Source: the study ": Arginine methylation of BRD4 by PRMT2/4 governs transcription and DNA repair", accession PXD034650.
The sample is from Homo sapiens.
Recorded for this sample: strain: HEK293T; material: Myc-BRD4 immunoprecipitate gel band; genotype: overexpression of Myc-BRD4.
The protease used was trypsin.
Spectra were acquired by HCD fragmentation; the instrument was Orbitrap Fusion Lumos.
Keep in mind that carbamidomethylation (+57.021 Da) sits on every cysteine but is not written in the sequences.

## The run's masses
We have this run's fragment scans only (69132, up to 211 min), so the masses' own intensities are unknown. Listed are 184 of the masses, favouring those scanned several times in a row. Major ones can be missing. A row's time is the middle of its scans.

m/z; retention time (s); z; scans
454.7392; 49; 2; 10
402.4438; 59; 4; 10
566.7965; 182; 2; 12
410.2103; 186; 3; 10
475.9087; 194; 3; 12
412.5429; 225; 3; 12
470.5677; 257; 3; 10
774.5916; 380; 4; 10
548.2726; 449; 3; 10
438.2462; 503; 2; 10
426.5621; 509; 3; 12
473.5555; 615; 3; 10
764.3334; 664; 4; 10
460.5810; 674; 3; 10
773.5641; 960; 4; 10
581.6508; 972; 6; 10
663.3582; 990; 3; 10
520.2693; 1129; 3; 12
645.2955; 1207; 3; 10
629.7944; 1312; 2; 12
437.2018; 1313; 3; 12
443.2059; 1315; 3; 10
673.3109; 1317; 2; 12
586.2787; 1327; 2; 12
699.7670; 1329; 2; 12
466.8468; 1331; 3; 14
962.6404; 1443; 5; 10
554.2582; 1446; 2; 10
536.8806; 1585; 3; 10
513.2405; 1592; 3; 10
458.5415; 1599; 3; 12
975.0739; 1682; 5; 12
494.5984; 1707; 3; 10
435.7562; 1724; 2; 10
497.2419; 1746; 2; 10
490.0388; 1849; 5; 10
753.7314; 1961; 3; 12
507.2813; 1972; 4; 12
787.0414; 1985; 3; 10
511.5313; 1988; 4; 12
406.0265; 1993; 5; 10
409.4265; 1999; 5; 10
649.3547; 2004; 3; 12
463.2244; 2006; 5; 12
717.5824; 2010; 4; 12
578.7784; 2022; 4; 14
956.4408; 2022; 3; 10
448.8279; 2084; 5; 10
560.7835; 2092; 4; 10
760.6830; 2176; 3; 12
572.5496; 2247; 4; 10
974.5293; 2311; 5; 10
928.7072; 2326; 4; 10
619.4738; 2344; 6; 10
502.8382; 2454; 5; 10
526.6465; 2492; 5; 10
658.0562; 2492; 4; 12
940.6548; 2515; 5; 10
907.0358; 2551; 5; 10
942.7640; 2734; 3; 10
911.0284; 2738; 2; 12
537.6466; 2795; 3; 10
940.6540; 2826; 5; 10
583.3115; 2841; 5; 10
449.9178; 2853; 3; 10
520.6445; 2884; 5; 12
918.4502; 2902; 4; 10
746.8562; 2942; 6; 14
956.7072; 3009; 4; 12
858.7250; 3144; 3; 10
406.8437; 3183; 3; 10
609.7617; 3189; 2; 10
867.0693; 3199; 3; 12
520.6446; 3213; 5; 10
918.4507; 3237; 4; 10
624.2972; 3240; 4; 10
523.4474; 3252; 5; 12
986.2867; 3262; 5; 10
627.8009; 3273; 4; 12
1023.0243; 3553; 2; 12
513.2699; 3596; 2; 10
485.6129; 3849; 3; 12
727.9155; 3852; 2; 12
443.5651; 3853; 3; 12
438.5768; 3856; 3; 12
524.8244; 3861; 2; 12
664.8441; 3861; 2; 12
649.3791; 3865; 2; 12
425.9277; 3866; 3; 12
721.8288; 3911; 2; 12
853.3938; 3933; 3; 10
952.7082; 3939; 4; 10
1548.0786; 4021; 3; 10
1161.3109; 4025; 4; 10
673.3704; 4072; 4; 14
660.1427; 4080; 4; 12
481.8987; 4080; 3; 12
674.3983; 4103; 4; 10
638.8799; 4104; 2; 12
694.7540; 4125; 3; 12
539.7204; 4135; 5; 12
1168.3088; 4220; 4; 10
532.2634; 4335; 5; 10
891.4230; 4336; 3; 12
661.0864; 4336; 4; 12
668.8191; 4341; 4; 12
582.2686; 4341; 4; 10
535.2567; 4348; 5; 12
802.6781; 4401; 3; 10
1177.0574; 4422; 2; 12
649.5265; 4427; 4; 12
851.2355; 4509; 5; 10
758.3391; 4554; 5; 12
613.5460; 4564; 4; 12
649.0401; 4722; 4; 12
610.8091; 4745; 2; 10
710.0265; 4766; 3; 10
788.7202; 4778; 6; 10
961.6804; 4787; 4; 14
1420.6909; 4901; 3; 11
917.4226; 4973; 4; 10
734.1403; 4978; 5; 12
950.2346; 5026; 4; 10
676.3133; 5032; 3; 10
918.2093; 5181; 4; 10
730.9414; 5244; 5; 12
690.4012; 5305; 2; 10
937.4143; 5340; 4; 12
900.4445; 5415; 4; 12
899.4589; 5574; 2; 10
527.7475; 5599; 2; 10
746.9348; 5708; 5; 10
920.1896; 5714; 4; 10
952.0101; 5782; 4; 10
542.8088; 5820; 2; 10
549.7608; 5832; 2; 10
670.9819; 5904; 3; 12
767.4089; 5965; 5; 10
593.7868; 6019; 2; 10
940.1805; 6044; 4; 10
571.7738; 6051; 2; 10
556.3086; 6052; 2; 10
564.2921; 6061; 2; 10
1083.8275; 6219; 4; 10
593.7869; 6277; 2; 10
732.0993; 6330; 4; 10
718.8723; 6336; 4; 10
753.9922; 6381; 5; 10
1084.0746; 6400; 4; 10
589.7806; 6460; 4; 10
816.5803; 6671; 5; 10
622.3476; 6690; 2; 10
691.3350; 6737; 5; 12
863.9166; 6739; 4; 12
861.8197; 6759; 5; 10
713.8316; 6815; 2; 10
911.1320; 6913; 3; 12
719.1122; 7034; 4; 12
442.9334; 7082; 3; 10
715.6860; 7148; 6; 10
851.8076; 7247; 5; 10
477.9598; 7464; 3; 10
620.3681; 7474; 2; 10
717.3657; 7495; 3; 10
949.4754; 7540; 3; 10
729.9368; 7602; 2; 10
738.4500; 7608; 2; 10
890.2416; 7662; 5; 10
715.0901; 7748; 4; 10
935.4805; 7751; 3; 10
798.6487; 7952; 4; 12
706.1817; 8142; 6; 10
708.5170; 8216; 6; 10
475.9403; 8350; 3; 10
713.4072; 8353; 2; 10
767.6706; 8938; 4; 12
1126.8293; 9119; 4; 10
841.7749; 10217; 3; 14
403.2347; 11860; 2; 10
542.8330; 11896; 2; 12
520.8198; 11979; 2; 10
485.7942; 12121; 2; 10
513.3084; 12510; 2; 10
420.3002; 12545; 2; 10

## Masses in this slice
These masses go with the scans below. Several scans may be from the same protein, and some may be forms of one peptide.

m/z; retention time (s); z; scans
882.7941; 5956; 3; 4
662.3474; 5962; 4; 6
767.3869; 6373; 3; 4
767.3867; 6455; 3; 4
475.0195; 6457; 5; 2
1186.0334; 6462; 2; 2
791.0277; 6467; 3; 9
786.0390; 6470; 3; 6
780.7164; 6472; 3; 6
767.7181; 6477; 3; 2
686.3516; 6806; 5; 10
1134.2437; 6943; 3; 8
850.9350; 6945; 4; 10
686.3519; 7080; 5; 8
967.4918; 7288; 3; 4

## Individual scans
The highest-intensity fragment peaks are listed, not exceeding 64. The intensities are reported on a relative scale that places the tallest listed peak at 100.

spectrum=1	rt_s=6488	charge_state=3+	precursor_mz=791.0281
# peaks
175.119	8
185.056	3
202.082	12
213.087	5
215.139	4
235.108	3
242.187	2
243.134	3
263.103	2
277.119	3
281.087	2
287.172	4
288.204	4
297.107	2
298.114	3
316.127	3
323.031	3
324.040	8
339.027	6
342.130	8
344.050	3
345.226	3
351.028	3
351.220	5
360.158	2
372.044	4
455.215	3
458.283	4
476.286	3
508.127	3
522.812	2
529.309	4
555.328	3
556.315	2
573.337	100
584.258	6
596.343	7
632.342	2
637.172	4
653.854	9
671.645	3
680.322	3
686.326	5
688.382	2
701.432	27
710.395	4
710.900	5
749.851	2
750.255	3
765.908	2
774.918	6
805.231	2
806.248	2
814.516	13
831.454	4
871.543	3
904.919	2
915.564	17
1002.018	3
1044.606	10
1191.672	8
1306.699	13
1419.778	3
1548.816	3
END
Putative peptide: NSNPDEIEIDFETLKPSTLR with an iron(III) ion in place of three protons (+52.911 Da); the site is not settled 0.90
Protein: Bromodomain-containing protein 4 (BRD4, O60885)
Fragment assignments:
y1 175.119
y2 288.204
y4 476.286
y5 573.337
y5^2+ 287.172
y6 701.432
y6^2+ 351.220
y7 814.516
y8 915.564
y8^2+ 458.283
y9 1044.606
y9^2+ 522.812
y10 1191.672
y10^2+ 596.343
y11 1306.699
y11^2+ 653.854
y12 1419.778
y12^2+ 710.395
y13 1548.816
y13^2+ 774.918
y14^2+ 831.454
b2 202.082
b3 316.127
y5-18 555.328
y5-17 556.315
y13-18^2+ 765.908
b2-17 185.056
b3-18 298.114
b7-18 805.231
int TL 215.139
int DF-28 235.108
int LK 242.187
int EI 243.134
int DF 263.103
int FE 277.119
int PD(fe)EI 508.127
int PD(fe)EIE 637.172
int PD(fe)EIEI 750.255
y12^2+ isotope 710.900

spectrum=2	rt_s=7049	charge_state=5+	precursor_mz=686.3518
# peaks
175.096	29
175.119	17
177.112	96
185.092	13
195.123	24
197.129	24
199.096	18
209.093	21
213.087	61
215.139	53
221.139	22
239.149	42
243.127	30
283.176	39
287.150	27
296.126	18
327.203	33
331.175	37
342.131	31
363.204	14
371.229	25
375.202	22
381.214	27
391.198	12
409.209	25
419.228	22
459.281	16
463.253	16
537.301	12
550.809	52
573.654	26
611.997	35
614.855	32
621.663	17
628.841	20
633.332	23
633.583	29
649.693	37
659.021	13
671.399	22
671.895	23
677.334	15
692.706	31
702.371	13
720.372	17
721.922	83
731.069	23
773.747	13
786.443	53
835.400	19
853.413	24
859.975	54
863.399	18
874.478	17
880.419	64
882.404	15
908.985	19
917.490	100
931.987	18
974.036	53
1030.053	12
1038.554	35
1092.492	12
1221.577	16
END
Putative peptide: EPSLKNS(fo)NPDEIEIDFETLKPSTLRELER 0.30
Protein: Bromodomain-containing protein 4 (BRD4, O60885), if the peptide is right
Fragment assignments:
y1 175.119
y9^2+ 550.809
y10^2+ 614.855
y11^2+ 671.399
y12^2+ 721.922
y13^2+ 786.443
y14^2+ 859.975
y14^3+ 573.654
y15^2+ 917.490
y15^3+ 611.997
y16^2+ 974.036
y16^3+ 649.693
y17^2+ 1038.554
y17^3+ 692.706
y15-17^2+ 908.985
b2-18 209.093
b3-18 296.126
b4-18 409.209
b5-18 537.301
b8-18 880.419
b10-18 1092.492
int PS 185.092
int TL-18 197.129
int PD 213.087
int TL 215.139
int PDE 342.131
y11^2+ isotope 671.895

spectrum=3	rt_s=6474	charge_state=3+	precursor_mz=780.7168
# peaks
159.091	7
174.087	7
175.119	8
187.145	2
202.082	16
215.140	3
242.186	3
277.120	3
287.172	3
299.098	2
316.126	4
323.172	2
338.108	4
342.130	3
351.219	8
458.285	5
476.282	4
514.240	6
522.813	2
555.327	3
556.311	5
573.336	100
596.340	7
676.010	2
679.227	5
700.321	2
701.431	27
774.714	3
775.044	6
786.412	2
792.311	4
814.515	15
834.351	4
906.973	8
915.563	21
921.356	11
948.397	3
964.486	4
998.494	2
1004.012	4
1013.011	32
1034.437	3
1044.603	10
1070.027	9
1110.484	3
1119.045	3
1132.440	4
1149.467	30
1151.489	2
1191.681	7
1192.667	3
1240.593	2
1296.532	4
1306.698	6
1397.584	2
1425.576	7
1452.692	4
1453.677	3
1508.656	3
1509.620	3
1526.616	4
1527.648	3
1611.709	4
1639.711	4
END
Putative peptide: unidentified

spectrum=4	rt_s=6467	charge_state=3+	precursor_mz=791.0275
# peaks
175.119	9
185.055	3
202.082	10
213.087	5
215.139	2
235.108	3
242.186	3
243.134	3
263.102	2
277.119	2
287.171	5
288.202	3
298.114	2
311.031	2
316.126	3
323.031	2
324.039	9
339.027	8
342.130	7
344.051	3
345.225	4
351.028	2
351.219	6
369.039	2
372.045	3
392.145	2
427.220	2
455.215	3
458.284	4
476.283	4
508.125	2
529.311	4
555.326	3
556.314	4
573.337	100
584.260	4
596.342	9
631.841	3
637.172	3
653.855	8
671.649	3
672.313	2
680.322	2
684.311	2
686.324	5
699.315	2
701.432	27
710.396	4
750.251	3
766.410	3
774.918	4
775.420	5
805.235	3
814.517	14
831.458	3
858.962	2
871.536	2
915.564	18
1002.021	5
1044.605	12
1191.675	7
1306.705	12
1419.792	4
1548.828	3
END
The same precursor as scan 1 and at about the same time. Recurring here: scan 1's y10^2+, y11, y11^2+, y12, y12^2+, y13, y13^2+ and y14^2+.
Putative peptide: NSNPDEIEIDFETLKPSTLR plus an iron(III) ion in place of three protons (+52.911 Da), site not determined 0.90
Protein: Bromodomain-containing protein 4 (BRD4, O60885)
Fragment assignments:
y1 175.119
y2 288.202
y4 476.283
y5 573.337
y5^2+ 287.171
y6 701.432
y6^2+ 351.219
y7 814.517
y8 915.564
y8^2+ 458.284
y9 1044.605
y10 1191.675
y10^2+ 596.342
y11 1306.705
y11^2+ 653.855
y12 1419.792
y12^2+ 710.396
y13 1548.828
y13^2+ 774.918
y14^2+ 831.458
b2 202.082
b3 316.126
y5-18 555.326
y5-17 556.314
y13-17^2+ 766.410
b2-17 185.055
b3-18 298.114
b7-18 805.235
int TL 215.139
int DF-28 235.108
int LK 242.186
int EI 243.134
int DF 263.102
int FE 277.119
int DFE 392.145
int PD(fe)EI 508.125
int PD(fe)EIE 637.172
int PD(fe)EIEI 750.251
y13^2+ isotope 775.420

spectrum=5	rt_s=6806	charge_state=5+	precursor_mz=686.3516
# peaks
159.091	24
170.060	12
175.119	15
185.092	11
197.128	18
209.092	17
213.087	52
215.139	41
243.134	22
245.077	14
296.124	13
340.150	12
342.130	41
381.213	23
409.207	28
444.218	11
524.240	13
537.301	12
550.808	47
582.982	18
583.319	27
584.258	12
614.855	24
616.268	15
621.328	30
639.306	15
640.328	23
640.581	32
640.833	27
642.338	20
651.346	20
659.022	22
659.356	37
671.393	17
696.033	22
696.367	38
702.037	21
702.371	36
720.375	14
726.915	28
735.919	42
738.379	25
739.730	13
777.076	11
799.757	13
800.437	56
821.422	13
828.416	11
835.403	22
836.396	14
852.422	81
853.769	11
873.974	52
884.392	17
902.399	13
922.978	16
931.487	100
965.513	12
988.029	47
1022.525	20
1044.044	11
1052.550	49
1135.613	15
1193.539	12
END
Putative peptide: EPSLKNSNPDEIEIDFET(fo)LKPSTLRELER 0.40
Protein: Bromodomain-containing protein 4 (BRD4, O60885), if the peptide is right
Fragment assignments:
y1 175.119
y9^2+ 550.808
y10^2+ 614.855
y11^2+ 671.393
y12^2+ 735.919
y13^2+ 800.437
y14^2+ 873.974
y14^3+ 582.982
y15^2+ 931.487
y15^3+ 621.328
y16^2+ 988.029
y16^3+ 659.022
y17^2+ 1052.550
y17^3+ 702.037
y18^3+ 739.730
y12-18^2+ 726.915
y15-17^2+ 922.978
y17-17^2+ 1044.044
b2-18 209.092
b3-18 296.124
b4-18 409.207
b5-18 537.301
b6-18 651.346
b7-18 738.379
b8-18 852.422
b11-18 1193.539
int PS 185.092
int TL-18 197.128
int PD 213.087
int TL 215.139
int EI 243.134
int DE 245.077
int PDE 342.130
int KNSN 444.218
int PDEIE 584.258
y14^3+ isotope 583.319
y16^3+ isotope 659.356
y17^3+ isotope 702.371

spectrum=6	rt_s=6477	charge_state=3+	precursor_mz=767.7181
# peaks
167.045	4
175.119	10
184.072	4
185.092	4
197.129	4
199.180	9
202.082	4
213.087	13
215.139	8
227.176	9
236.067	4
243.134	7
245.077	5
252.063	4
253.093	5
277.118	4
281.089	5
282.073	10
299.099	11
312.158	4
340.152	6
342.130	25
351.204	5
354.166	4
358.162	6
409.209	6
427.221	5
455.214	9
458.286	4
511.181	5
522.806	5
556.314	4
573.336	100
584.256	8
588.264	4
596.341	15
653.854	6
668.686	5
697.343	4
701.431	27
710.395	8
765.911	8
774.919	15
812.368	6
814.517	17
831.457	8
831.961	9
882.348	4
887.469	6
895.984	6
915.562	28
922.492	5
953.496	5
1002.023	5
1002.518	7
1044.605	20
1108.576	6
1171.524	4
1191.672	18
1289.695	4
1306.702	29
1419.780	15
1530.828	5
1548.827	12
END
Putative peptide: NSN(-nh3)PDEIEIDFETLKPSTLR 0.40
Protein: Bromodomain-containing protein 4 (BRD4, O60885), if the peptide is right
Fragment assignments:
y1 175.119
y5 573.336
y6 701.431
y7 814.517
y8 915.562
y8^2+ 458.286
y9 1044.605
y9^2+ 522.806
y10 1191.672
y10^2+ 596.341
y11 1306.702
y11^2+ 653.854
y12 1419.780
y12^2+ 710.395
y13 1548.827
y13^2+ 774.919
y14^2+ 831.457
y15^2+ 895.984
y16^2+ 953.496
y17^2+ 1002.023
b2 202.082
b3 299.099
b5 511.181
b8 882.348
y5-17 556.314
y13-18 1530.828
y13-18^2+ 765.911
y15-17^2+ 887.469
b2-18 184.072
b3-18 281.089
b3-17 282.073
int PS 185.092
int TL-18 197.129
int PD 213.087
int TL 215.139
int EI 243.134
int DE 245.077
int FE 277.118
int DEI-18 340.152
int PDE 342.130
int DEI 358.162
int PDEI 455.214
int PDEIE 584.256
int PDEIEI 697.343
y14^2+ isotope 831.961
y17^2+ isotope 1002.518

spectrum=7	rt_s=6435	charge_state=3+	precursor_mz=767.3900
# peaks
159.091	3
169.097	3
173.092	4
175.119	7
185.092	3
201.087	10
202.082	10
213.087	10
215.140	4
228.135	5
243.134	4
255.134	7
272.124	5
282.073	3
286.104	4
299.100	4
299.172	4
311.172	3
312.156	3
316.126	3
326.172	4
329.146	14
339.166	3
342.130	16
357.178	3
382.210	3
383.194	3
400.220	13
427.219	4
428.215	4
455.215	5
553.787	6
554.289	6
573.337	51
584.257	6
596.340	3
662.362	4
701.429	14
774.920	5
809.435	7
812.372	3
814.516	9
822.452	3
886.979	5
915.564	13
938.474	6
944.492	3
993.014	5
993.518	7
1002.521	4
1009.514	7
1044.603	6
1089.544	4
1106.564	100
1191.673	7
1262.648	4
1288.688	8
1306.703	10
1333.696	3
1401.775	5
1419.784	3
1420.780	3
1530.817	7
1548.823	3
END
Putative peptide: no confident match

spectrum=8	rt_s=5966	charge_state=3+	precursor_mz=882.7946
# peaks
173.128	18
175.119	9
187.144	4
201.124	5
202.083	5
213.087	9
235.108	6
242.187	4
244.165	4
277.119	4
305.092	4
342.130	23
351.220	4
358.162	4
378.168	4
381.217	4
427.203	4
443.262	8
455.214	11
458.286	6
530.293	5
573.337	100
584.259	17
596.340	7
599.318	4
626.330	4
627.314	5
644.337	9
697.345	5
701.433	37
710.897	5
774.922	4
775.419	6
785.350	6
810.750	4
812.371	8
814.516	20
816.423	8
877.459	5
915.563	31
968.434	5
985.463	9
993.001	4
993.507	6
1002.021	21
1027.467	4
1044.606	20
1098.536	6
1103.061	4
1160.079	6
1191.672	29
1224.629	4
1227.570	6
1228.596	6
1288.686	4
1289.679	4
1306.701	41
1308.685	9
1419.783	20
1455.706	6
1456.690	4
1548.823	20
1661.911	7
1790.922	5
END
Relative to scan 1, the neutral mass is about 275.30 Da heavier. Recurring here: scan 1's y8^2+, y9, y10, y10^2+, y11, y12, y13 and y13^2+.
Putative peptide: SLKNSNPDEIEIDFETLKPSTLR 0.99
Protein: Bromodomain-containing protein 4 (BRD4, O60885)
Fragment assignments:
y1 175.119
y5 573.337
y6 701.433
y6^2+ 351.220
y7 814.516
y8 915.563
y8^2+ 458.286
y9 1044.606
y10 1191.672
y10^2+ 596.340
y11 1306.701
y12 1419.783
y13 1548.823
y13^2+ 774.922
y14 1661.911
y17^2+ 1002.021
b2 201.124
b4 443.262
b5 530.293
b6 644.337
b9 985.463
b10 1098.536
b13 1455.706
y11-18 1288.686
y11-17 1289.679
y17-17^2+ 993.507
b6-18 626.330
b6-17 627.314
b9-17 968.434
a2 173.128
int NS 202.083
int PD 213.087
int LK 242.187
int FE 277.119
int PDE 342.130
int DEI 358.162
int FET 378.168
int PDEI 455.214
int PDEIE 584.259
int PDEIEI 697.345
y13^2+ isotope 775.419

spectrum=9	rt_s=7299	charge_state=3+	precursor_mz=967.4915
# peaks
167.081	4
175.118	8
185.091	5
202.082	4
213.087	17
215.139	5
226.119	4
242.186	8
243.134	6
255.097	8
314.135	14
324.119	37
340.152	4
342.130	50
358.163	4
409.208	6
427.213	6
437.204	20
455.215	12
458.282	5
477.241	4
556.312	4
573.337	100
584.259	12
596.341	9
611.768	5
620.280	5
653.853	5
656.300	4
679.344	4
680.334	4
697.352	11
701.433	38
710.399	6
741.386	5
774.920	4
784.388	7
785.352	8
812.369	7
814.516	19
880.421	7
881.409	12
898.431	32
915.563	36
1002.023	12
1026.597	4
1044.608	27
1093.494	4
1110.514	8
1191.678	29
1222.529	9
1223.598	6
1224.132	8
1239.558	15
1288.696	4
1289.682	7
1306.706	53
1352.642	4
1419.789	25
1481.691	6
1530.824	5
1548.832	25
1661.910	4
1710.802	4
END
Against scan 8, this peptide measures about 254.09 Da heavier. Shared peaks include that scan's y10, y10^2+, y11, y12, y13, y13^2+, y14 and y17^2+. Moved by the same mass: scan 8's b2 to 455.215 (b4 here), b4 to 697.352 (b6 here), b5 to 784.388 (b7 here), b6 to 898.431 (b8 here), b9 to 1239.558 (b11 here).
Putative peptide: (fo)-EPSLKNSNPDEIEIDFETLKPSTLR 0.90
Protein: Bromodomain-containing protein 4 (BRD4, O60885)
Fragment assignments:
y1 175.118
y5 573.337
y6 701.433
y7 814.516
y8 915.563
y8^2+ 458.282
y9 1044.608
y10 1191.678
y10^2+ 596.341
y11 1306.706
y11^2+ 653.853
y12 1419.789
y12^2+ 710.399
y13 1548.832
y13^2+ 774.920
y14 1661.910
y17^2+ 1002.023
b2 255.097
b3 342.130
b4 455.215
b6 697.352
b7 784.388
b8 898.431
b10 1110.514
b11 1239.558
b11^2+ 620.280
b12 1352.642
b13 1481.691
y5-17 556.312
y9-18 1026.597
y11-18 1288.696
y11-17 1289.682
y13-18 1530.824
b3-18 324.119
b4-18 437.204
b6-18 679.344
b6-17 680.334
b8-18 880.421
b8-17 881.409
b10-17 1093.494
b11-17 1222.529
b11-17^2+ 611.768
a3 314.135
int PS-18 167.081
int PS 185.091
int NS 202.082
int PD 213.087
int TL 215.139
int LK 242.186
int EI 243.134
int DEI-18 340.152
int DEI 358.163
int PDEIE 584.259

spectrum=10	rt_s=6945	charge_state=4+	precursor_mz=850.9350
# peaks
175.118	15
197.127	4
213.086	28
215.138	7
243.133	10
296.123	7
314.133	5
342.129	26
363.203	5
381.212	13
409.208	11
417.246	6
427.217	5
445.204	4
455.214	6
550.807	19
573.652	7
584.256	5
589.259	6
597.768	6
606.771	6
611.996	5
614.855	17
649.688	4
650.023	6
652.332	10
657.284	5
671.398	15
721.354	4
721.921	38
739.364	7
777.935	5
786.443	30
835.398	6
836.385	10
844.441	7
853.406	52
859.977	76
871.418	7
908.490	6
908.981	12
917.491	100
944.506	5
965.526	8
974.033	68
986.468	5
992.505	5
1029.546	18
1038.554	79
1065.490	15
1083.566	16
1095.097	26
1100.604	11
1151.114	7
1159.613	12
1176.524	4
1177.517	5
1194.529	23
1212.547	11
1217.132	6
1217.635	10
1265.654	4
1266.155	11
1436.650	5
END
Putative peptide: EPSLKN(deam)SNPDEIEIDFETLKPSTLRELER 0.70; EPSLKNSN(deam)PDEIEIDFETLKPSTLRELER 0.25
Protein: Bromodomain-containing protein 4 (BRD4, O60885)
Fragment assignments (first sequence):
y1 175.118
y3 417.246
y9 1100.604
y9^2+ 550.807
y10^2+ 614.855
y11^2+ 671.398
y12^2+ 721.921
y13^2+ 786.443
y14^2+ 859.977
y14^3+ 573.652
y15^2+ 917.491
y15^3+ 611.996
y16^2+ 974.033
y16^3+ 649.688
y17^2+ 1038.554
y18^2+ 1095.097
y19^2+ 1159.613
y20^2+ 1217.132
y21^2+ 1265.654
b3 314.133
b4 427.217
b8 871.418
b11 1212.547
b11^2+ 606.771
y13-17^2+ 777.935
y15-18^2+ 908.490
y15-17^2+ 908.981
y16-17^2+ 965.526
y17-18^2+ 1029.546
y19-17^2+ 1151.114
b3-18 296.123
b4-18 409.208
b6-18 652.332
b7-18 739.364
b8-18 853.406
b10-18 1065.490
b11-18 1194.529
b11-18^2+ 597.768
b13-18 1436.650
int TL-18 197.127
int PD 213.086
int TL 215.138
int EI 243.133
int PDE 342.129
int KN(deam)SN 445.204
int PDEI 455.214
int PDEIE 584.256
y16^3+ isotope 650.023
y20^2+ isotope 1217.635
y21^2+ isotope 1266.155

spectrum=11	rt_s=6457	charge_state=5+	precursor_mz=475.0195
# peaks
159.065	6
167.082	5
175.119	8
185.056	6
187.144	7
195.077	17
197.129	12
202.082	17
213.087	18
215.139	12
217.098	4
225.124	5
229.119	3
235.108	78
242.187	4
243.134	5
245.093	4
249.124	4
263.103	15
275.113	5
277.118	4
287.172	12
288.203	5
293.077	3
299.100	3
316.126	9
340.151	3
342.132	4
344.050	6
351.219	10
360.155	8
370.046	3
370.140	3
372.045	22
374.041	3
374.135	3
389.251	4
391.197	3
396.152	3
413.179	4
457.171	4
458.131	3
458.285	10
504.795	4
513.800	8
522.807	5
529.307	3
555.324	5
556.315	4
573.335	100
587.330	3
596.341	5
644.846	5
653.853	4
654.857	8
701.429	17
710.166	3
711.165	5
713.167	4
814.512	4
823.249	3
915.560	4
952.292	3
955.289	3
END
Same neutral mass as scan 4, in a different charge state and at about the same time. The peaks in common include scan 4's y5^2+, y6, y6^2+, y7, y8, y8^2+, y10^2+ and y11^2+.
Putative peptide: NSNPDEIEIDFETLKPSTLR, carrying an iron(III) ion in place of three protons (+52.911 Da) at an undetermined site 0.90
Protein: Bromodomain-containing protein 4 (BRD4, O60885)
Fragment assignments:
y1 175.119
y2 288.203
y3 389.251
y5 573.335
y5^2+ 287.172
y6 701.429
y6^2+ 351.219
y7 814.512
y8 915.560
y8^2+ 458.285
y9^2+ 522.807
y10^2+ 596.341
y11^2+ 653.853
b2 202.082
b3 316.126
b4 413.179
b6 710.166
b7 823.249
b8 952.292
y5-18 555.324
y5-17 556.315
y9-18^2+ 513.800
y10-18^2+ 587.330
y11-18^2+ 644.846
b2-17 185.056
b3-17 299.100
b4-17 396.152
int TL-28 187.144
int TL-18 197.129
int TL 215.139
int EI-18 225.124
int ID 229.119
int DF-28 235.108
int LK 242.187
int EI 243.134
int FE-28 249.124
int DF 263.103
int FE 277.118

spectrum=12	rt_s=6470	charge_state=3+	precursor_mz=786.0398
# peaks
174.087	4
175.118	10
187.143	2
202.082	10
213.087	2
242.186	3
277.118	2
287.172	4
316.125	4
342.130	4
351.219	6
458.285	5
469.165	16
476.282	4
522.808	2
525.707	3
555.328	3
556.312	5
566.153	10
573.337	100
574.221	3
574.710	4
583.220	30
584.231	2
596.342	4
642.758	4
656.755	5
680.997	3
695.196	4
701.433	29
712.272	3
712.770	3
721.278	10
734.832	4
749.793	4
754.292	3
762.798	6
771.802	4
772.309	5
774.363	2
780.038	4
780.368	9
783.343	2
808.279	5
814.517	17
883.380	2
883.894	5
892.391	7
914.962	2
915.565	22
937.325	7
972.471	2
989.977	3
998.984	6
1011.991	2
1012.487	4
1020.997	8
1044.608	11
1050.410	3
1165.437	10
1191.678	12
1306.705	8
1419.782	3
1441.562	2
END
Compared with scan 4, this peptide measures about 14.96 Da lighter. Shared peaks include scan 4's y7, y8, y8^2+, y9, y10, y10^2+, y11 and y12.
Putative peptide: NSNPDEIEIDFETLKPSTLR and a calcium ion in place of two protons (+37.947 Da), position not fixed by the fragments 0.90
Protein: Bromodomain-containing protein 4 (BRD4, O60885)
Fragment assignments:
y1 175.118
y4 476.282
y5 573.337
y5^2+ 287.172
y6 701.433
y6^2+ 351.219
y7 814.517
y8 915.565
y8^2+ 458.285
y9 1044.608
y9^2+ 522.808
y10 1191.678
y10^2+ 596.342
y11 1306.705
y12 1419.782
y15^2+ 914.962
y16^2+ 972.471
y17^2+ 1020.997
y17^3+ 680.997
b2 202.082
b3 316.125
b6 695.196
b7 808.279
b8 937.325
b9 1050.410
b10 1165.437
b15^2+ 892.391
y5-18 555.328
y5-17 556.312
y17-18^2+ 1011.991
y17-17^2+ 1012.487
b15-18^2+ 883.380
a2 174.087
prec-18^3+ 780.038
prec-17^3+ 780.368
int PD 213.087
int LK 242.186
int FE 277.118

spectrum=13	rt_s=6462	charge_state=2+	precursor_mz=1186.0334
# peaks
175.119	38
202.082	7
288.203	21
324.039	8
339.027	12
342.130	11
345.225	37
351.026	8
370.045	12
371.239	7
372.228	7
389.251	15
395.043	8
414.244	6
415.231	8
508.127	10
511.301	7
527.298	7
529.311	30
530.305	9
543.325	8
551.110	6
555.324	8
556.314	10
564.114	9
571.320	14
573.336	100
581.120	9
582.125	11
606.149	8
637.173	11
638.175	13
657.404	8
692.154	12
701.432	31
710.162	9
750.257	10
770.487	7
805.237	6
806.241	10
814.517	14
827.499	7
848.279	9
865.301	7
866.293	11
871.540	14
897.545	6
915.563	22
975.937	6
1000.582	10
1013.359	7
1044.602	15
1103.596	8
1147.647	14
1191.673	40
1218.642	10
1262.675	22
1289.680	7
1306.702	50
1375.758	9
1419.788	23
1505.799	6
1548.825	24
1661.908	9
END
Same neutral mass as scan 4, in a different charge state and at about the same time. Shared peaks include that scan's y6, y7, y8, y9, y10, y11, y12 and y13.
Putative peptide: NSNPDEIEIDFETLKPSTLR + an iron(III) ion in place of three protons (+52.911 Da) (site open) 0.90
Protein: Bromodomain-containing protein 4 (BRD4, O60885)
Fragment assignments:
y1 175.119
y2 288.203
y3 389.251
y5 573.336
y6 701.432
y7 814.517
y8 915.563
y9 1044.602
y10 1191.673
y11 1306.702
y12 1419.788
y13 1548.825
y14 1661.908
b2 202.082
b5 581.120
b6 710.162
y3-18 371.239
y3-17 372.228
y5-18 555.324
y5-17 556.314
y8-18 897.545
y11-17 1289.680
b6-18 692.154
b7-18 805.237
int PD(fe)E 395.043
int PD(fe)EI 508.127
int PD(fe)EIE 637.173
int PD(fe)EIEI 750.257

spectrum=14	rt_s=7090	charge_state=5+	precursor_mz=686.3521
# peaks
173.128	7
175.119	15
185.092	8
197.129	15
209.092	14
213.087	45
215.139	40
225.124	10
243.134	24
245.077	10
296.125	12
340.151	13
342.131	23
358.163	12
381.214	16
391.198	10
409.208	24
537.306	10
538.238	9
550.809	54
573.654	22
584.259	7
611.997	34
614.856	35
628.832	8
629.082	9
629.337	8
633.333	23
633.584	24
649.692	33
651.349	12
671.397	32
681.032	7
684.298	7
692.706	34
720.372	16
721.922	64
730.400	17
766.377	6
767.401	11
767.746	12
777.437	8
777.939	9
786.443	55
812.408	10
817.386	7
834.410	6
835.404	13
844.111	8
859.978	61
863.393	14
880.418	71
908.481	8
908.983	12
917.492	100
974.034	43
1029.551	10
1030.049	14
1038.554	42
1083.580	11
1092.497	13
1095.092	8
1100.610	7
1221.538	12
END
Putative peptide: EPSLKNS(fo)NPDEIEIDFETLKPSTLRELER 0.40
Protein: Bromodomain-containing protein 4 (BRD4, O60885), if the peptide is right
Fragment assignments:
y1 175.119
y9 1100.610
y9^2+ 550.809
y10^2+ 614.856
y11^2+ 671.397
y12^2+ 721.922
y13^2+ 786.443
y14^2+ 859.978
y14^3+ 573.654
y15^2+ 917.492
y15^3+ 611.997
y16^2+ 974.034
y16^3+ 649.692
y17^2+ 1038.554
y17^3+ 692.706
y18^2+ 1095.092
y18^3+ 730.400
y21^3+ 844.111
y9-17 1083.580
y13-18^2+ 777.437
y15-18^2+ 908.481
y15-17^2+ 908.983
y17-18^2+ 1029.551
y17-17^2+ 1030.049
b2-18 209.092
b3-18 296.125
b4-18 409.208
b5-18 537.306
b6-18 651.349
b7-18 766.377
b8-18 880.418
b10-18 1092.497
b11-18 1221.538
int PS 185.092
int TL-18 197.129
int PD 213.087
int TL 215.139
int EI-18 225.124
int EI 243.134
int DE 245.077
int DEI-18 340.151
int PDE 342.131
int DEI 358.163
int PDEIE 584.259
y13-18^2+ isotope 777.939

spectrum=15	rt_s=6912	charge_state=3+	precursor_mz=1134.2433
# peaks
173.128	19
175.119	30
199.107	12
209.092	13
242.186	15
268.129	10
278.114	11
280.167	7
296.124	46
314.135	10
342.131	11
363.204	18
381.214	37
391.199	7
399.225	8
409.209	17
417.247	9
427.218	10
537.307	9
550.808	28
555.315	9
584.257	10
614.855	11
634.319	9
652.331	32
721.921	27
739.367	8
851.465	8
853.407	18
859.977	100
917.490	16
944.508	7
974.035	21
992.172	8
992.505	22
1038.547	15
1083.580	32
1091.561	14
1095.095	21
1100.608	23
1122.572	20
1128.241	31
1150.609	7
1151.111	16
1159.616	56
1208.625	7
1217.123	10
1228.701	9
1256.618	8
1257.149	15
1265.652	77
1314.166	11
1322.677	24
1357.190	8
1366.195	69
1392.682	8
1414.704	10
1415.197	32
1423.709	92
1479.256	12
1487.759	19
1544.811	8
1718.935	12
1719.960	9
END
Putative peptide: EPSLKN(deam)SNPDEIEIDFETLKPSTLRELER 0.99
Protein: Bromodomain-containing protein 4 (BRD4, O60885)
Fragment assignments:
y1 175.119
y3 417.247
y9 1100.608
y9^2+ 550.808
y10 1228.701
y10^2+ 614.855
y12^2+ 721.921
y14 1718.935
y14^2+ 859.977
y15^2+ 917.490
y16^2+ 974.035
y17^2+ 1038.547
y18^2+ 1095.095
y19^2+ 1159.616
y20^2+ 1217.123
y21^2+ 1265.652
y22^2+ 1322.677
y23^2+ 1366.195
y24^2+ 1423.709
y25^2+ 1487.759
b3 314.135
b4 427.218
b5 555.315
y9-17 1083.580
y14-17^2+ 851.465
y19-18^2+ 1150.609
y19-17^2+ 1151.111
y20-17^2+ 1208.625
y21-17^2+ 1257.149
y22-17^2+ 1314.166
y23-18^2+ 1357.190
y24-18^2+ 1414.704
y24-17^2+ 1415.197
b2-18 209.092
b3-18 296.124
b4-18 409.209
b5-18 537.307
b6-18 652.331
b7-18 739.367
b8-18 853.407
a2 199.107
a4 399.225
prec-18^3+ 1128.241
int LK 242.186
int PDE 342.131
int PDEIE 584.257

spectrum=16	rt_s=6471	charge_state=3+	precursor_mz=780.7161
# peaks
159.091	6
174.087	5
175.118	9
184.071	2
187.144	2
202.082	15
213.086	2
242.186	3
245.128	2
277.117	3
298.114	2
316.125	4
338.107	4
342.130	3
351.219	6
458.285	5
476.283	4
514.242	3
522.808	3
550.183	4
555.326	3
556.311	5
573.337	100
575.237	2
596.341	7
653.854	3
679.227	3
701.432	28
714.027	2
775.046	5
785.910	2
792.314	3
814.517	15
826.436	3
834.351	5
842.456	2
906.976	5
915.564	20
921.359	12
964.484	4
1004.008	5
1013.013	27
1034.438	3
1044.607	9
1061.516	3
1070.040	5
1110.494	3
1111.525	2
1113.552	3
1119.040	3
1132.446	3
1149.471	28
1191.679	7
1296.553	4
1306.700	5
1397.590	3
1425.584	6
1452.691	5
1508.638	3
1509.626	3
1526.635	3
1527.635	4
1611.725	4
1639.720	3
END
Against scan 12, the neutral mass is about 15.97 Da lighter. The peaks in common include that scan's y7, y8, y8^2+, y9, y9^2+, y10, y10^2+ and y11. Shifted by that mass, divided by the ion's charge: scan 12's b8 to 921.359, b9 to 1034.438, b10 to 1149.471, y15^2+ to 906.976, y16^2+ to 964.484.
Putative peptide: NSNPDEIEIDFETLKPSTLR with a sodium ion in place of a proton (+21.982 Da) (unlocalised) 0.90
Protein: Bromodomain-containing protein 4 (BRD4, O60885)
Fragment assignments:
y1 175.118
y4 476.283
y5 573.337
y6 701.432
y6^2+ 351.219
y7 814.517
y8 915.564
y8^2+ 458.285
y9 1044.607
y9^2+ 522.808
y10 1191.679
y10^2+ 596.341
y11 1306.700
y11^2+ 653.854
y13^2+ 785.910
y14^2+ 842.456
y15^2+ 906.976
y16^2+ 964.484
y17^2+ 1013.013
y18^2+ 1070.040
y19^2+ 1113.552
b2 202.082
b3 316.125
b8 921.359
b9 1034.438
b10 1149.471
b12 1425.584
b13 1526.635
b14 1639.720
y5-18 555.326
y5-17 556.311
y17-18^2+ 1004.008
y18-17^2+ 1061.516
b2-18 184.071
b3-18 298.114
b10-17 1132.446
a2 174.087
a12 1397.590
a14 1611.725
prec-17^3+ 775.046
int PD 213.086
int LK 242.186
int FE 277.117
int PDE 342.130
b13 isotope 1527.635

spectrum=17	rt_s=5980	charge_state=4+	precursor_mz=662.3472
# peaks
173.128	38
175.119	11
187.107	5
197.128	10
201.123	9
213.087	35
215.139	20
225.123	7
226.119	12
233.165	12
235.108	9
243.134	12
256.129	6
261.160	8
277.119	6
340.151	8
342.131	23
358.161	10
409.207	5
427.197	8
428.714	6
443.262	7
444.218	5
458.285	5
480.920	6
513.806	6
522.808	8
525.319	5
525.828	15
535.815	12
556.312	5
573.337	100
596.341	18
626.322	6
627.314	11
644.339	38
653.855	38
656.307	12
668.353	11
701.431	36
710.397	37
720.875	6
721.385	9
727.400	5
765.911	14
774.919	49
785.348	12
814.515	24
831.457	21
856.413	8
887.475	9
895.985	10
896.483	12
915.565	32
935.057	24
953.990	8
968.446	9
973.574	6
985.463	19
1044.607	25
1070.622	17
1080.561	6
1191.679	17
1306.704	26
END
The same neutral mass as scan 8, at another charge and at about the same time. Recurring here: that scan's y7, y8, y8^2+, y9, y10, y10^2+, y11 and y13^2+.
Putative peptide: SLKNSNPDEIEIDFETLKPSTLR 0.99
Protein: Bromodomain-containing protein 4 (BRD4, O60885)
Fragment assignments:
y1 175.119
y5 573.337
y6 701.431
y7 814.515
y8 915.565
y8^2+ 458.285
y9 1044.607
y9^2+ 522.808
y10 1191.679
y10^2+ 596.341
y11 1306.704
y11^2+ 653.855
y12^2+ 710.397
y13^2+ 774.919
y14^2+ 831.457
y15^2+ 895.985
y17^3+ 668.353
b2 201.123
b4 443.262
b6 644.339
b8 856.413
b8^2+ 428.714
b9 985.463
y5-17 556.312
y9-18^2+ 513.806
y13-18^2+ 765.911
y15-17^2+ 887.475
b6-18 626.322
b6-17 627.314
b9-17 968.446
a2 173.128
int TL-18 197.128
int PD 213.087
int TL 215.139
int EI-18 225.123
int EI 243.134
int FE 277.119
int DEI-18 340.151
int PDE 342.131
int DEI 358.161
int KNSN 444.218
y15^2+ isotope 896.483

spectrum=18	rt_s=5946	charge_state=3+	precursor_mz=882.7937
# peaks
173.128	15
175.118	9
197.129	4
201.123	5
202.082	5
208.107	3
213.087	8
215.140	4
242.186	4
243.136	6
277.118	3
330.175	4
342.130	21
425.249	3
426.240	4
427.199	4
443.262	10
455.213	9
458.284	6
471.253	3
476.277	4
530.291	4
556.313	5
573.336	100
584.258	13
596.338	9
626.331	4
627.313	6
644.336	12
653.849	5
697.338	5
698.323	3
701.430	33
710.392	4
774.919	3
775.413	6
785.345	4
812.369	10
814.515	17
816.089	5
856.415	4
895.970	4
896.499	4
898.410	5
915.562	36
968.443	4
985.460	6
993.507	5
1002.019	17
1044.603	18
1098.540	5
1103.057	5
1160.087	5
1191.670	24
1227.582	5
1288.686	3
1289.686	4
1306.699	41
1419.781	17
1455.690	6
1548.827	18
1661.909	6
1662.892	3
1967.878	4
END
The same neutral mass as scan 17, at another charge. The peaks in common include scan 17's y9, y10, y10^2+, y11, y11^2+, y12^2+, y13^2+ and y15^2+.
Putative peptide: SLKNSNPDEIEIDFETLKPSTLR 0.99
Protein: Bromodomain-containing protein 4 (BRD4, O60885)
Fragment assignments:
y1 175.118
y4 476.277
y5 573.336
y6 701.430
y7 814.515
y8 915.562
y8^2+ 458.284
y9 1044.603
y10 1191.670
y10^2+ 596.338
y11 1306.699
y11^2+ 653.849
y12 1419.781
y12^2+ 710.392
y13 1548.827
y13^2+ 774.919
y14 1661.909
y15^2+ 895.970
y17^2+ 1002.019
y21^3+ 816.089
b2 201.123
b4 443.262
b5 530.291
b6 644.336
b8 856.415
b9 985.460
b10 1098.540
b11 1227.582
b13 1455.690
y5-17 556.313
y11-18 1288.686
y17-17^2+ 993.507
b4-18 425.249
b6-18 626.331
b6-17 627.313
a2 173.128
int TL-18 197.129
int NS 202.082
int PD 213.087
int TL 215.140
int LK 242.186
int EI 243.136
int FE 277.118
int KNS 330.175
int PDE 342.130
int PDEI 455.213
int PDEIE 584.258
int PDEIEI 697.338
y11-18 isotope 1289.686

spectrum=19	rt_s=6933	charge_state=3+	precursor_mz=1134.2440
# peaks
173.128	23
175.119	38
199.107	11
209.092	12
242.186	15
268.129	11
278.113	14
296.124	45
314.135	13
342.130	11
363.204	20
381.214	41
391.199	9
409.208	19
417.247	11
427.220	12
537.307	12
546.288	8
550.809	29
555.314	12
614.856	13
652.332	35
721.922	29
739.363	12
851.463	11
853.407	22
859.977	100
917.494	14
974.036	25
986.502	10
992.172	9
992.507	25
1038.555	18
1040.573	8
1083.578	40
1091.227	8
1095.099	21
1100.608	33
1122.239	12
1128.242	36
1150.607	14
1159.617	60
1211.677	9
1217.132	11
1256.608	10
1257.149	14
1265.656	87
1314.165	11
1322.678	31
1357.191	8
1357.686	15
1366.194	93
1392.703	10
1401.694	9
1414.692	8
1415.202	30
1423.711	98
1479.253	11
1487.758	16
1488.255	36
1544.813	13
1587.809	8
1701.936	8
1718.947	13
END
The same precursor as scan 15 and at about the same time. Recurring here: scan 15's y18^2+, y19^2+, y20^2+, y21^2+, y22^2+, y23^2+, y24^2+ and y25^2+.
Putative peptide: EPSLKN(deam)SNPDEIEIDFETLKPSTLRELER 0.99
Protein: Bromodomain-containing protein 4 (BRD4, O60885)
Fragment assignments:
y1 175.119
y3 417.247
y4 546.288
y9 1100.608
y9^2+ 550.809
y10^2+ 614.856
y12^2+ 721.922
y14 1718.947
y14^2+ 859.977
y15^2+ 917.494
y16^2+ 974.036
y17^2+ 1038.555
y18^2+ 1095.099
y19^2+ 1159.617
y20^2+ 1217.132
y21^2+ 1265.656
y22^2+ 1322.678
y23^2+ 1366.194
y24^2+ 1423.711
y25^2+ 1487.758
y27^2+ 1587.809
y28^3+ 1091.227
b3 314.135
b4 427.220
b5 555.314
y9-17 1083.578
y10-17 1211.677
y14-17^2+ 851.463
y19-18^2+ 1150.607
y21-17^2+ 1257.149
y22-17^2+ 1314.165
y23-18^2+ 1357.191
y23-17^2+ 1357.686
y24-18^2+ 1414.692
y24-17^2+ 1415.202
y25-17^2+ 1479.253
b2-18 209.092
b3-18 296.124
b4-18 409.208
b5-18 537.307
b6-18 652.332
b7-18 739.363
b8-18 853.407
a2 199.107
prec-18^3+ 1128.242
int LK 242.186
int PDE 342.130
y25^2+ isotope 1488.255

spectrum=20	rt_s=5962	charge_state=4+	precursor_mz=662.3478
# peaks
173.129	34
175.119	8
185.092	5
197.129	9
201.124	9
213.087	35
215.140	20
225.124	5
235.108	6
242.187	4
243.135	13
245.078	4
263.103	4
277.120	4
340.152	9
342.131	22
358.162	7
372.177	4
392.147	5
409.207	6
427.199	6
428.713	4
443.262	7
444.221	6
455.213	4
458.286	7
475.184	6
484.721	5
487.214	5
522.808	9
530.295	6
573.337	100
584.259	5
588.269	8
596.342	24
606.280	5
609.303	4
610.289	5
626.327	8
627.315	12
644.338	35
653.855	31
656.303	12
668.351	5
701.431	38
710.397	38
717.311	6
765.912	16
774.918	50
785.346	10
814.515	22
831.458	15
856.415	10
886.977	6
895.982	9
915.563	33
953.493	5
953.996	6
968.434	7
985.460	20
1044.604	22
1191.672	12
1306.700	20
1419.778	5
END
Same neutral mass as scan 8, in a different charge state and at about the same time. Recurring here: that scan's y8, y8^2+, y9, y10, y10^2+, y11, y12 and y13^2+.
Putative peptide: SLKNSNPDEIEIDFETLKPSTLR 0.99
Protein: Bromodomain-containing protein 4 (BRD4, O60885)
Fragment assignments:
y1 175.119
y5 573.337
y6 701.431
y7 814.515
y8 915.563
y8^2+ 458.286
y9 1044.604
y9^2+ 522.808
y10 1191.672
y10^2+ 596.342
y11 1306.700
y11^2+ 653.855
y12 1419.778
y12^2+ 710.397
y13^2+ 774.918
y14^2+ 831.458
y15^2+ 895.982
y16^2+ 953.493
y17^3+ 668.351
b2 201.124
b4 443.262
b5 530.295
b6 644.338
b8 856.415
b8^2+ 428.713
b9 985.460
y13-18^2+ 765.912
y15-18^2+ 886.977
b6-18 626.327
b6-17 627.315
b9-17 968.434
b9-17^2+ 484.721
a2 173.129
int PS 185.092
int TL-18 197.129
int PD 213.087
int TL 215.140
int EI-18 225.124
int DF-28 235.108
int LK 242.187
int EI 243.135
int DE 245.078
int DF 263.103
int FE 277.120
int DEI-18 340.152
int PDE 342.131
int DEI 358.162
int EIE 372.177
int DFE 392.147
int KNSN 444.221
int PDEI 455.213
int PDEIE 584.259
y16^2+ isotope 953.996

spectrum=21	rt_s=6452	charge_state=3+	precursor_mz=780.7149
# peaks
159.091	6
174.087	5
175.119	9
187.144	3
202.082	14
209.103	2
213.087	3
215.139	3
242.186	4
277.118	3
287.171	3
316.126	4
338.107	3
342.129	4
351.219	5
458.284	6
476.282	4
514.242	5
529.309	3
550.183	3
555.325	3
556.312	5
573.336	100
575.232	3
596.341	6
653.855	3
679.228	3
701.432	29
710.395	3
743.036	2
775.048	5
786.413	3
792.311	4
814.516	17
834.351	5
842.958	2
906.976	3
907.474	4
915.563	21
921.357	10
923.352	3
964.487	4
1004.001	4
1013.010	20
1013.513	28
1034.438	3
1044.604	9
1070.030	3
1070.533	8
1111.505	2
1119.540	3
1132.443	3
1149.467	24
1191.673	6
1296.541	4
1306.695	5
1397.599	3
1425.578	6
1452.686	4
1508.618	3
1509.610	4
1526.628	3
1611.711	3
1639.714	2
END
The same precursor as scan 16 and at about the same time. A modification may sit on another residue here, which would move the fragments between the two sites. Recurring here: that scan's y10, y10^2+, y11, y11^2+, y15^2+, y16^2+, y17^2+ and y18^2+.
Putative peptide: NSNPDEIEIDFETLKPSTLR with a sodium ion in place of a proton (+21.982 Da) (unlocalised) 0.90
Protein: Bromodomain-containing protein 4 (BRD4, O60885)
Fragment assignments:
y1 175.119
y4 476.282
y5 573.336
y5^2+ 287.171
y6 701.432
y6^2+ 351.219
y7 814.516
y8 915.563
y8^2+ 458.284
y9 1044.604
y10 1191.673
y10^2+ 596.341
y11 1306.695
y11^2+ 653.855
y12^2+ 710.395
y15^2+ 906.976
y16^2+ 964.487
y17^2+ 1013.010
y18^2+ 1070.030
b2 202.082
b3 316.126
b6 679.228
b7 792.311
b8 921.357
b9 1034.438
b10 1149.467
b11 1296.541
b12 1425.578
b13 1526.628
b14 1639.714
y5-18 555.325
y5-17 556.312
y17-18^2+ 1004.001
b10-17 1132.443
b13-18 1508.618
b13-17 1509.610
a2 174.087
a14 1611.711
prec-17^3+ 775.048
int TL-28 187.144
int PD 213.087
int TL 215.139
int LK 242.186
int FE 277.118
y15^2+ isotope 907.474
y17^2+ isotope 1013.513
y18^2+ isotope 1070.533

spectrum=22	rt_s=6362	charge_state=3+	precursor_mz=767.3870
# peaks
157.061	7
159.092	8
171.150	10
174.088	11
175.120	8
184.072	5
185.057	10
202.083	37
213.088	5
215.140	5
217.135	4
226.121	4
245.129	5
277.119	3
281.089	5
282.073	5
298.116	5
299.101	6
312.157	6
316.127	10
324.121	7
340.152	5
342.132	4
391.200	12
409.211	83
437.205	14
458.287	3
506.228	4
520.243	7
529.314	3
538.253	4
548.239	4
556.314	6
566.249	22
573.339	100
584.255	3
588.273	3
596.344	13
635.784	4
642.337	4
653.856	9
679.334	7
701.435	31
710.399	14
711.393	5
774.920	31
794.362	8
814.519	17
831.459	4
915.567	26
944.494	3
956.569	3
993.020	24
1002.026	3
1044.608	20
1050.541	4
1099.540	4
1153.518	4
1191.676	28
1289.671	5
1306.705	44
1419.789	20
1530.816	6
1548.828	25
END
Against scan 21, this peptide measures about 39.98 Da lighter. Recurring here: that scan's y8, y8^2+, y9, y10, y10^2+, y11, y11^2+ and y12^2+. Shifted by that mass, divided by the ion's charge: scan 21's y16^2+ to 944.494, y17^2+ to 993.020.
Putative peptide: NSNPD(-h2o)EIEIDFETLKPSTLR 0.60; NSNPDE(-h2o)IEIDFETLKPSTLR 0.25
Protein: Bromodomain-containing protein 4 (BRD4, O60885)
Fragment assignments (first sequence):
y1 175.120
y5 573.339
y6 701.435
y7 814.519
y8 915.567
y8^2+ 458.287
y9 1044.608
y10 1191.676
y10^2+ 596.344
y11 1306.705
y11^2+ 653.856
y12 1419.789
y12^2+ 710.399
y13 1548.828
y13^2+ 774.920
y14^2+ 831.459
y16^2+ 944.494
y17^2+ 993.020
b2 202.083
b3 316.127
y5-17 556.314
y11-17 1289.671
y13-18 1530.816
b2-18 184.072
b2-17 185.057
b3-18 298.116
b3-17 299.101
a2 174.088
int TL 215.140
int FE 277.119
int PD(-h2o)E 324.121
int D(-h2o)EI 340.152
int PD(-h2o)EI 437.205
int PD(-h2o)EIE 566.249
int PD(-h2o)EIEI 679.334

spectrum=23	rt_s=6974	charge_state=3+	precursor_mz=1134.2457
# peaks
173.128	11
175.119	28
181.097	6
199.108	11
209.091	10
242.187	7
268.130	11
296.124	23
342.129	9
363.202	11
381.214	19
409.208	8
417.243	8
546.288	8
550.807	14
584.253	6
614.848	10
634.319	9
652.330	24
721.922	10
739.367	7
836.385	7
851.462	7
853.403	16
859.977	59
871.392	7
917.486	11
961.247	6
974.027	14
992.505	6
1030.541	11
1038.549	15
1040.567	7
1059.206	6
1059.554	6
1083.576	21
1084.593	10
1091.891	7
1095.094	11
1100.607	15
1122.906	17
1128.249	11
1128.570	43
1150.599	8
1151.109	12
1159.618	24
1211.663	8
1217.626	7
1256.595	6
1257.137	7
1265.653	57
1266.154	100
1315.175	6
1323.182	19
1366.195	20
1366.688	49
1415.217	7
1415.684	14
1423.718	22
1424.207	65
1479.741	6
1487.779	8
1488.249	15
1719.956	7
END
Same precursor as scan 19. A modification may sit on another residue here, which would move the fragments between the two sites. Recurring here: that scan's y14^2+, y15^2+, y16^2+, y17^2+, y18^2+, y19^2+, y21^2+ and y24^2+.
Putative peptide: EPSLKNSN(deam)PDEIEIDFETLKPSTLRELER 0.75; EPSLKN(deam)SNPDEIEIDFETLKPSTLRELER 0.20
Protein: Bromodomain-containing protein 4 (BRD4, O60885)
Fragment assignments (first sequence):
y1 175.119
y3 417.243
y4 546.288
y9 1100.607
y9^2+ 550.807
y10^2+ 614.848
y12^2+ 721.922
y14^2+ 859.977
y15^2+ 917.486
y16^2+ 974.027
y17^2+ 1038.549
y18^2+ 1095.094
y19^2+ 1159.618
y21^2+ 1265.653
y22^2+ 1323.182
y23^2+ 1366.688
y24^2+ 1423.718
y9-17 1083.576
y10-17 1211.663
y14-17^2+ 851.462
y19-18^2+ 1150.599
y19-17^2+ 1151.109
y21-17^2+ 1257.137
b2-18 209.091
b3-18 296.124
b4-18 409.208
b6-17 652.330
b7-17 739.367
b8-18 853.403
a2 199.108
prec-18^3+ 1128.249
prec-17^3+ 1128.570
int LK 242.187
int PDE 342.129
int PDEIE 584.253
y21^2+ isotope 1266.154

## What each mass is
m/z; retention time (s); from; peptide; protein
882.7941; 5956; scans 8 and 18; SLKNSNPDEIEIDFETLKPSTLR; BRD4
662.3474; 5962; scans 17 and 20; SLKNSNPDEIEIDFETLKPSTLR; BRD4
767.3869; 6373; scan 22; NSNPD(-h2o)EIEIDFETLKPSTLR (site uncertain); BRD4
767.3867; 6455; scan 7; unknown; -
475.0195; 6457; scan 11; NSNPDEIEIDFETLKPSTLR and an iron(III) ion in place of three protons (+52.911 Da), position not fixed by the fragments; BRD4
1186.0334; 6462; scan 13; NSNPDEIEIDFETLKPSTLR and an iron(III) ion in place of three protons (+52.911 Da), position not fixed by the fragments; BRD4
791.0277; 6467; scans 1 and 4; NSNPDEIEIDFETLKPSTLR, carrying an iron(III) ion in place of three protons (+52.911 Da) at an undetermined site; BRD4
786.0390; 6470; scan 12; NSNPDEIEIDFETLKPSTLR with a calcium ion in place of two protons (+37.947 Da); the site is not settled; BRD4
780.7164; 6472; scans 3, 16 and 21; NSNPDEIEIDFETLKPSTLR + a sodium ion in place of a proton (+21.982 Da) (site open); BRD4
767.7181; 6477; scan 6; NSN(-nh3)PDEIEIDFETLKPSTLR (only a guess); BRD4, if the peptide is right
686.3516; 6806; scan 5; EPSLKNSNPDEIEIDFET(fo)LKPSTLRELER (only a guess); BRD4, if the peptide is right
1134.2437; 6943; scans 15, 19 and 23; EPSLKN(deam)SNPDEIEIDFETLKPSTLRELER; BRD4
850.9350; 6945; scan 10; EPSLKN(deam)SNPDEIEIDFETLKPSTLRELER (site uncertain); BRD4
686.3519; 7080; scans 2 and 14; EPSLKNS(fo)NPDEIEIDFETLKPSTLRELER (only a guess); BRD4, if the peptide is right
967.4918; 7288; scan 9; (fo)-EPSLKNSNPDEIEIDFETLKPSTLR; BRD4

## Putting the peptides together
- Scans 1, 4, 8, 9, 10, 11, 12, 13, 15, 16, 17, 18, 19, 20, 21, 22 and 23: 4 peptides of Bromodomain-containing protein 4 (BRD4, O60885). These scans cover residues 641-669 of its 1362 residues. Scans 2, 5, 6 and 14 may belong here too.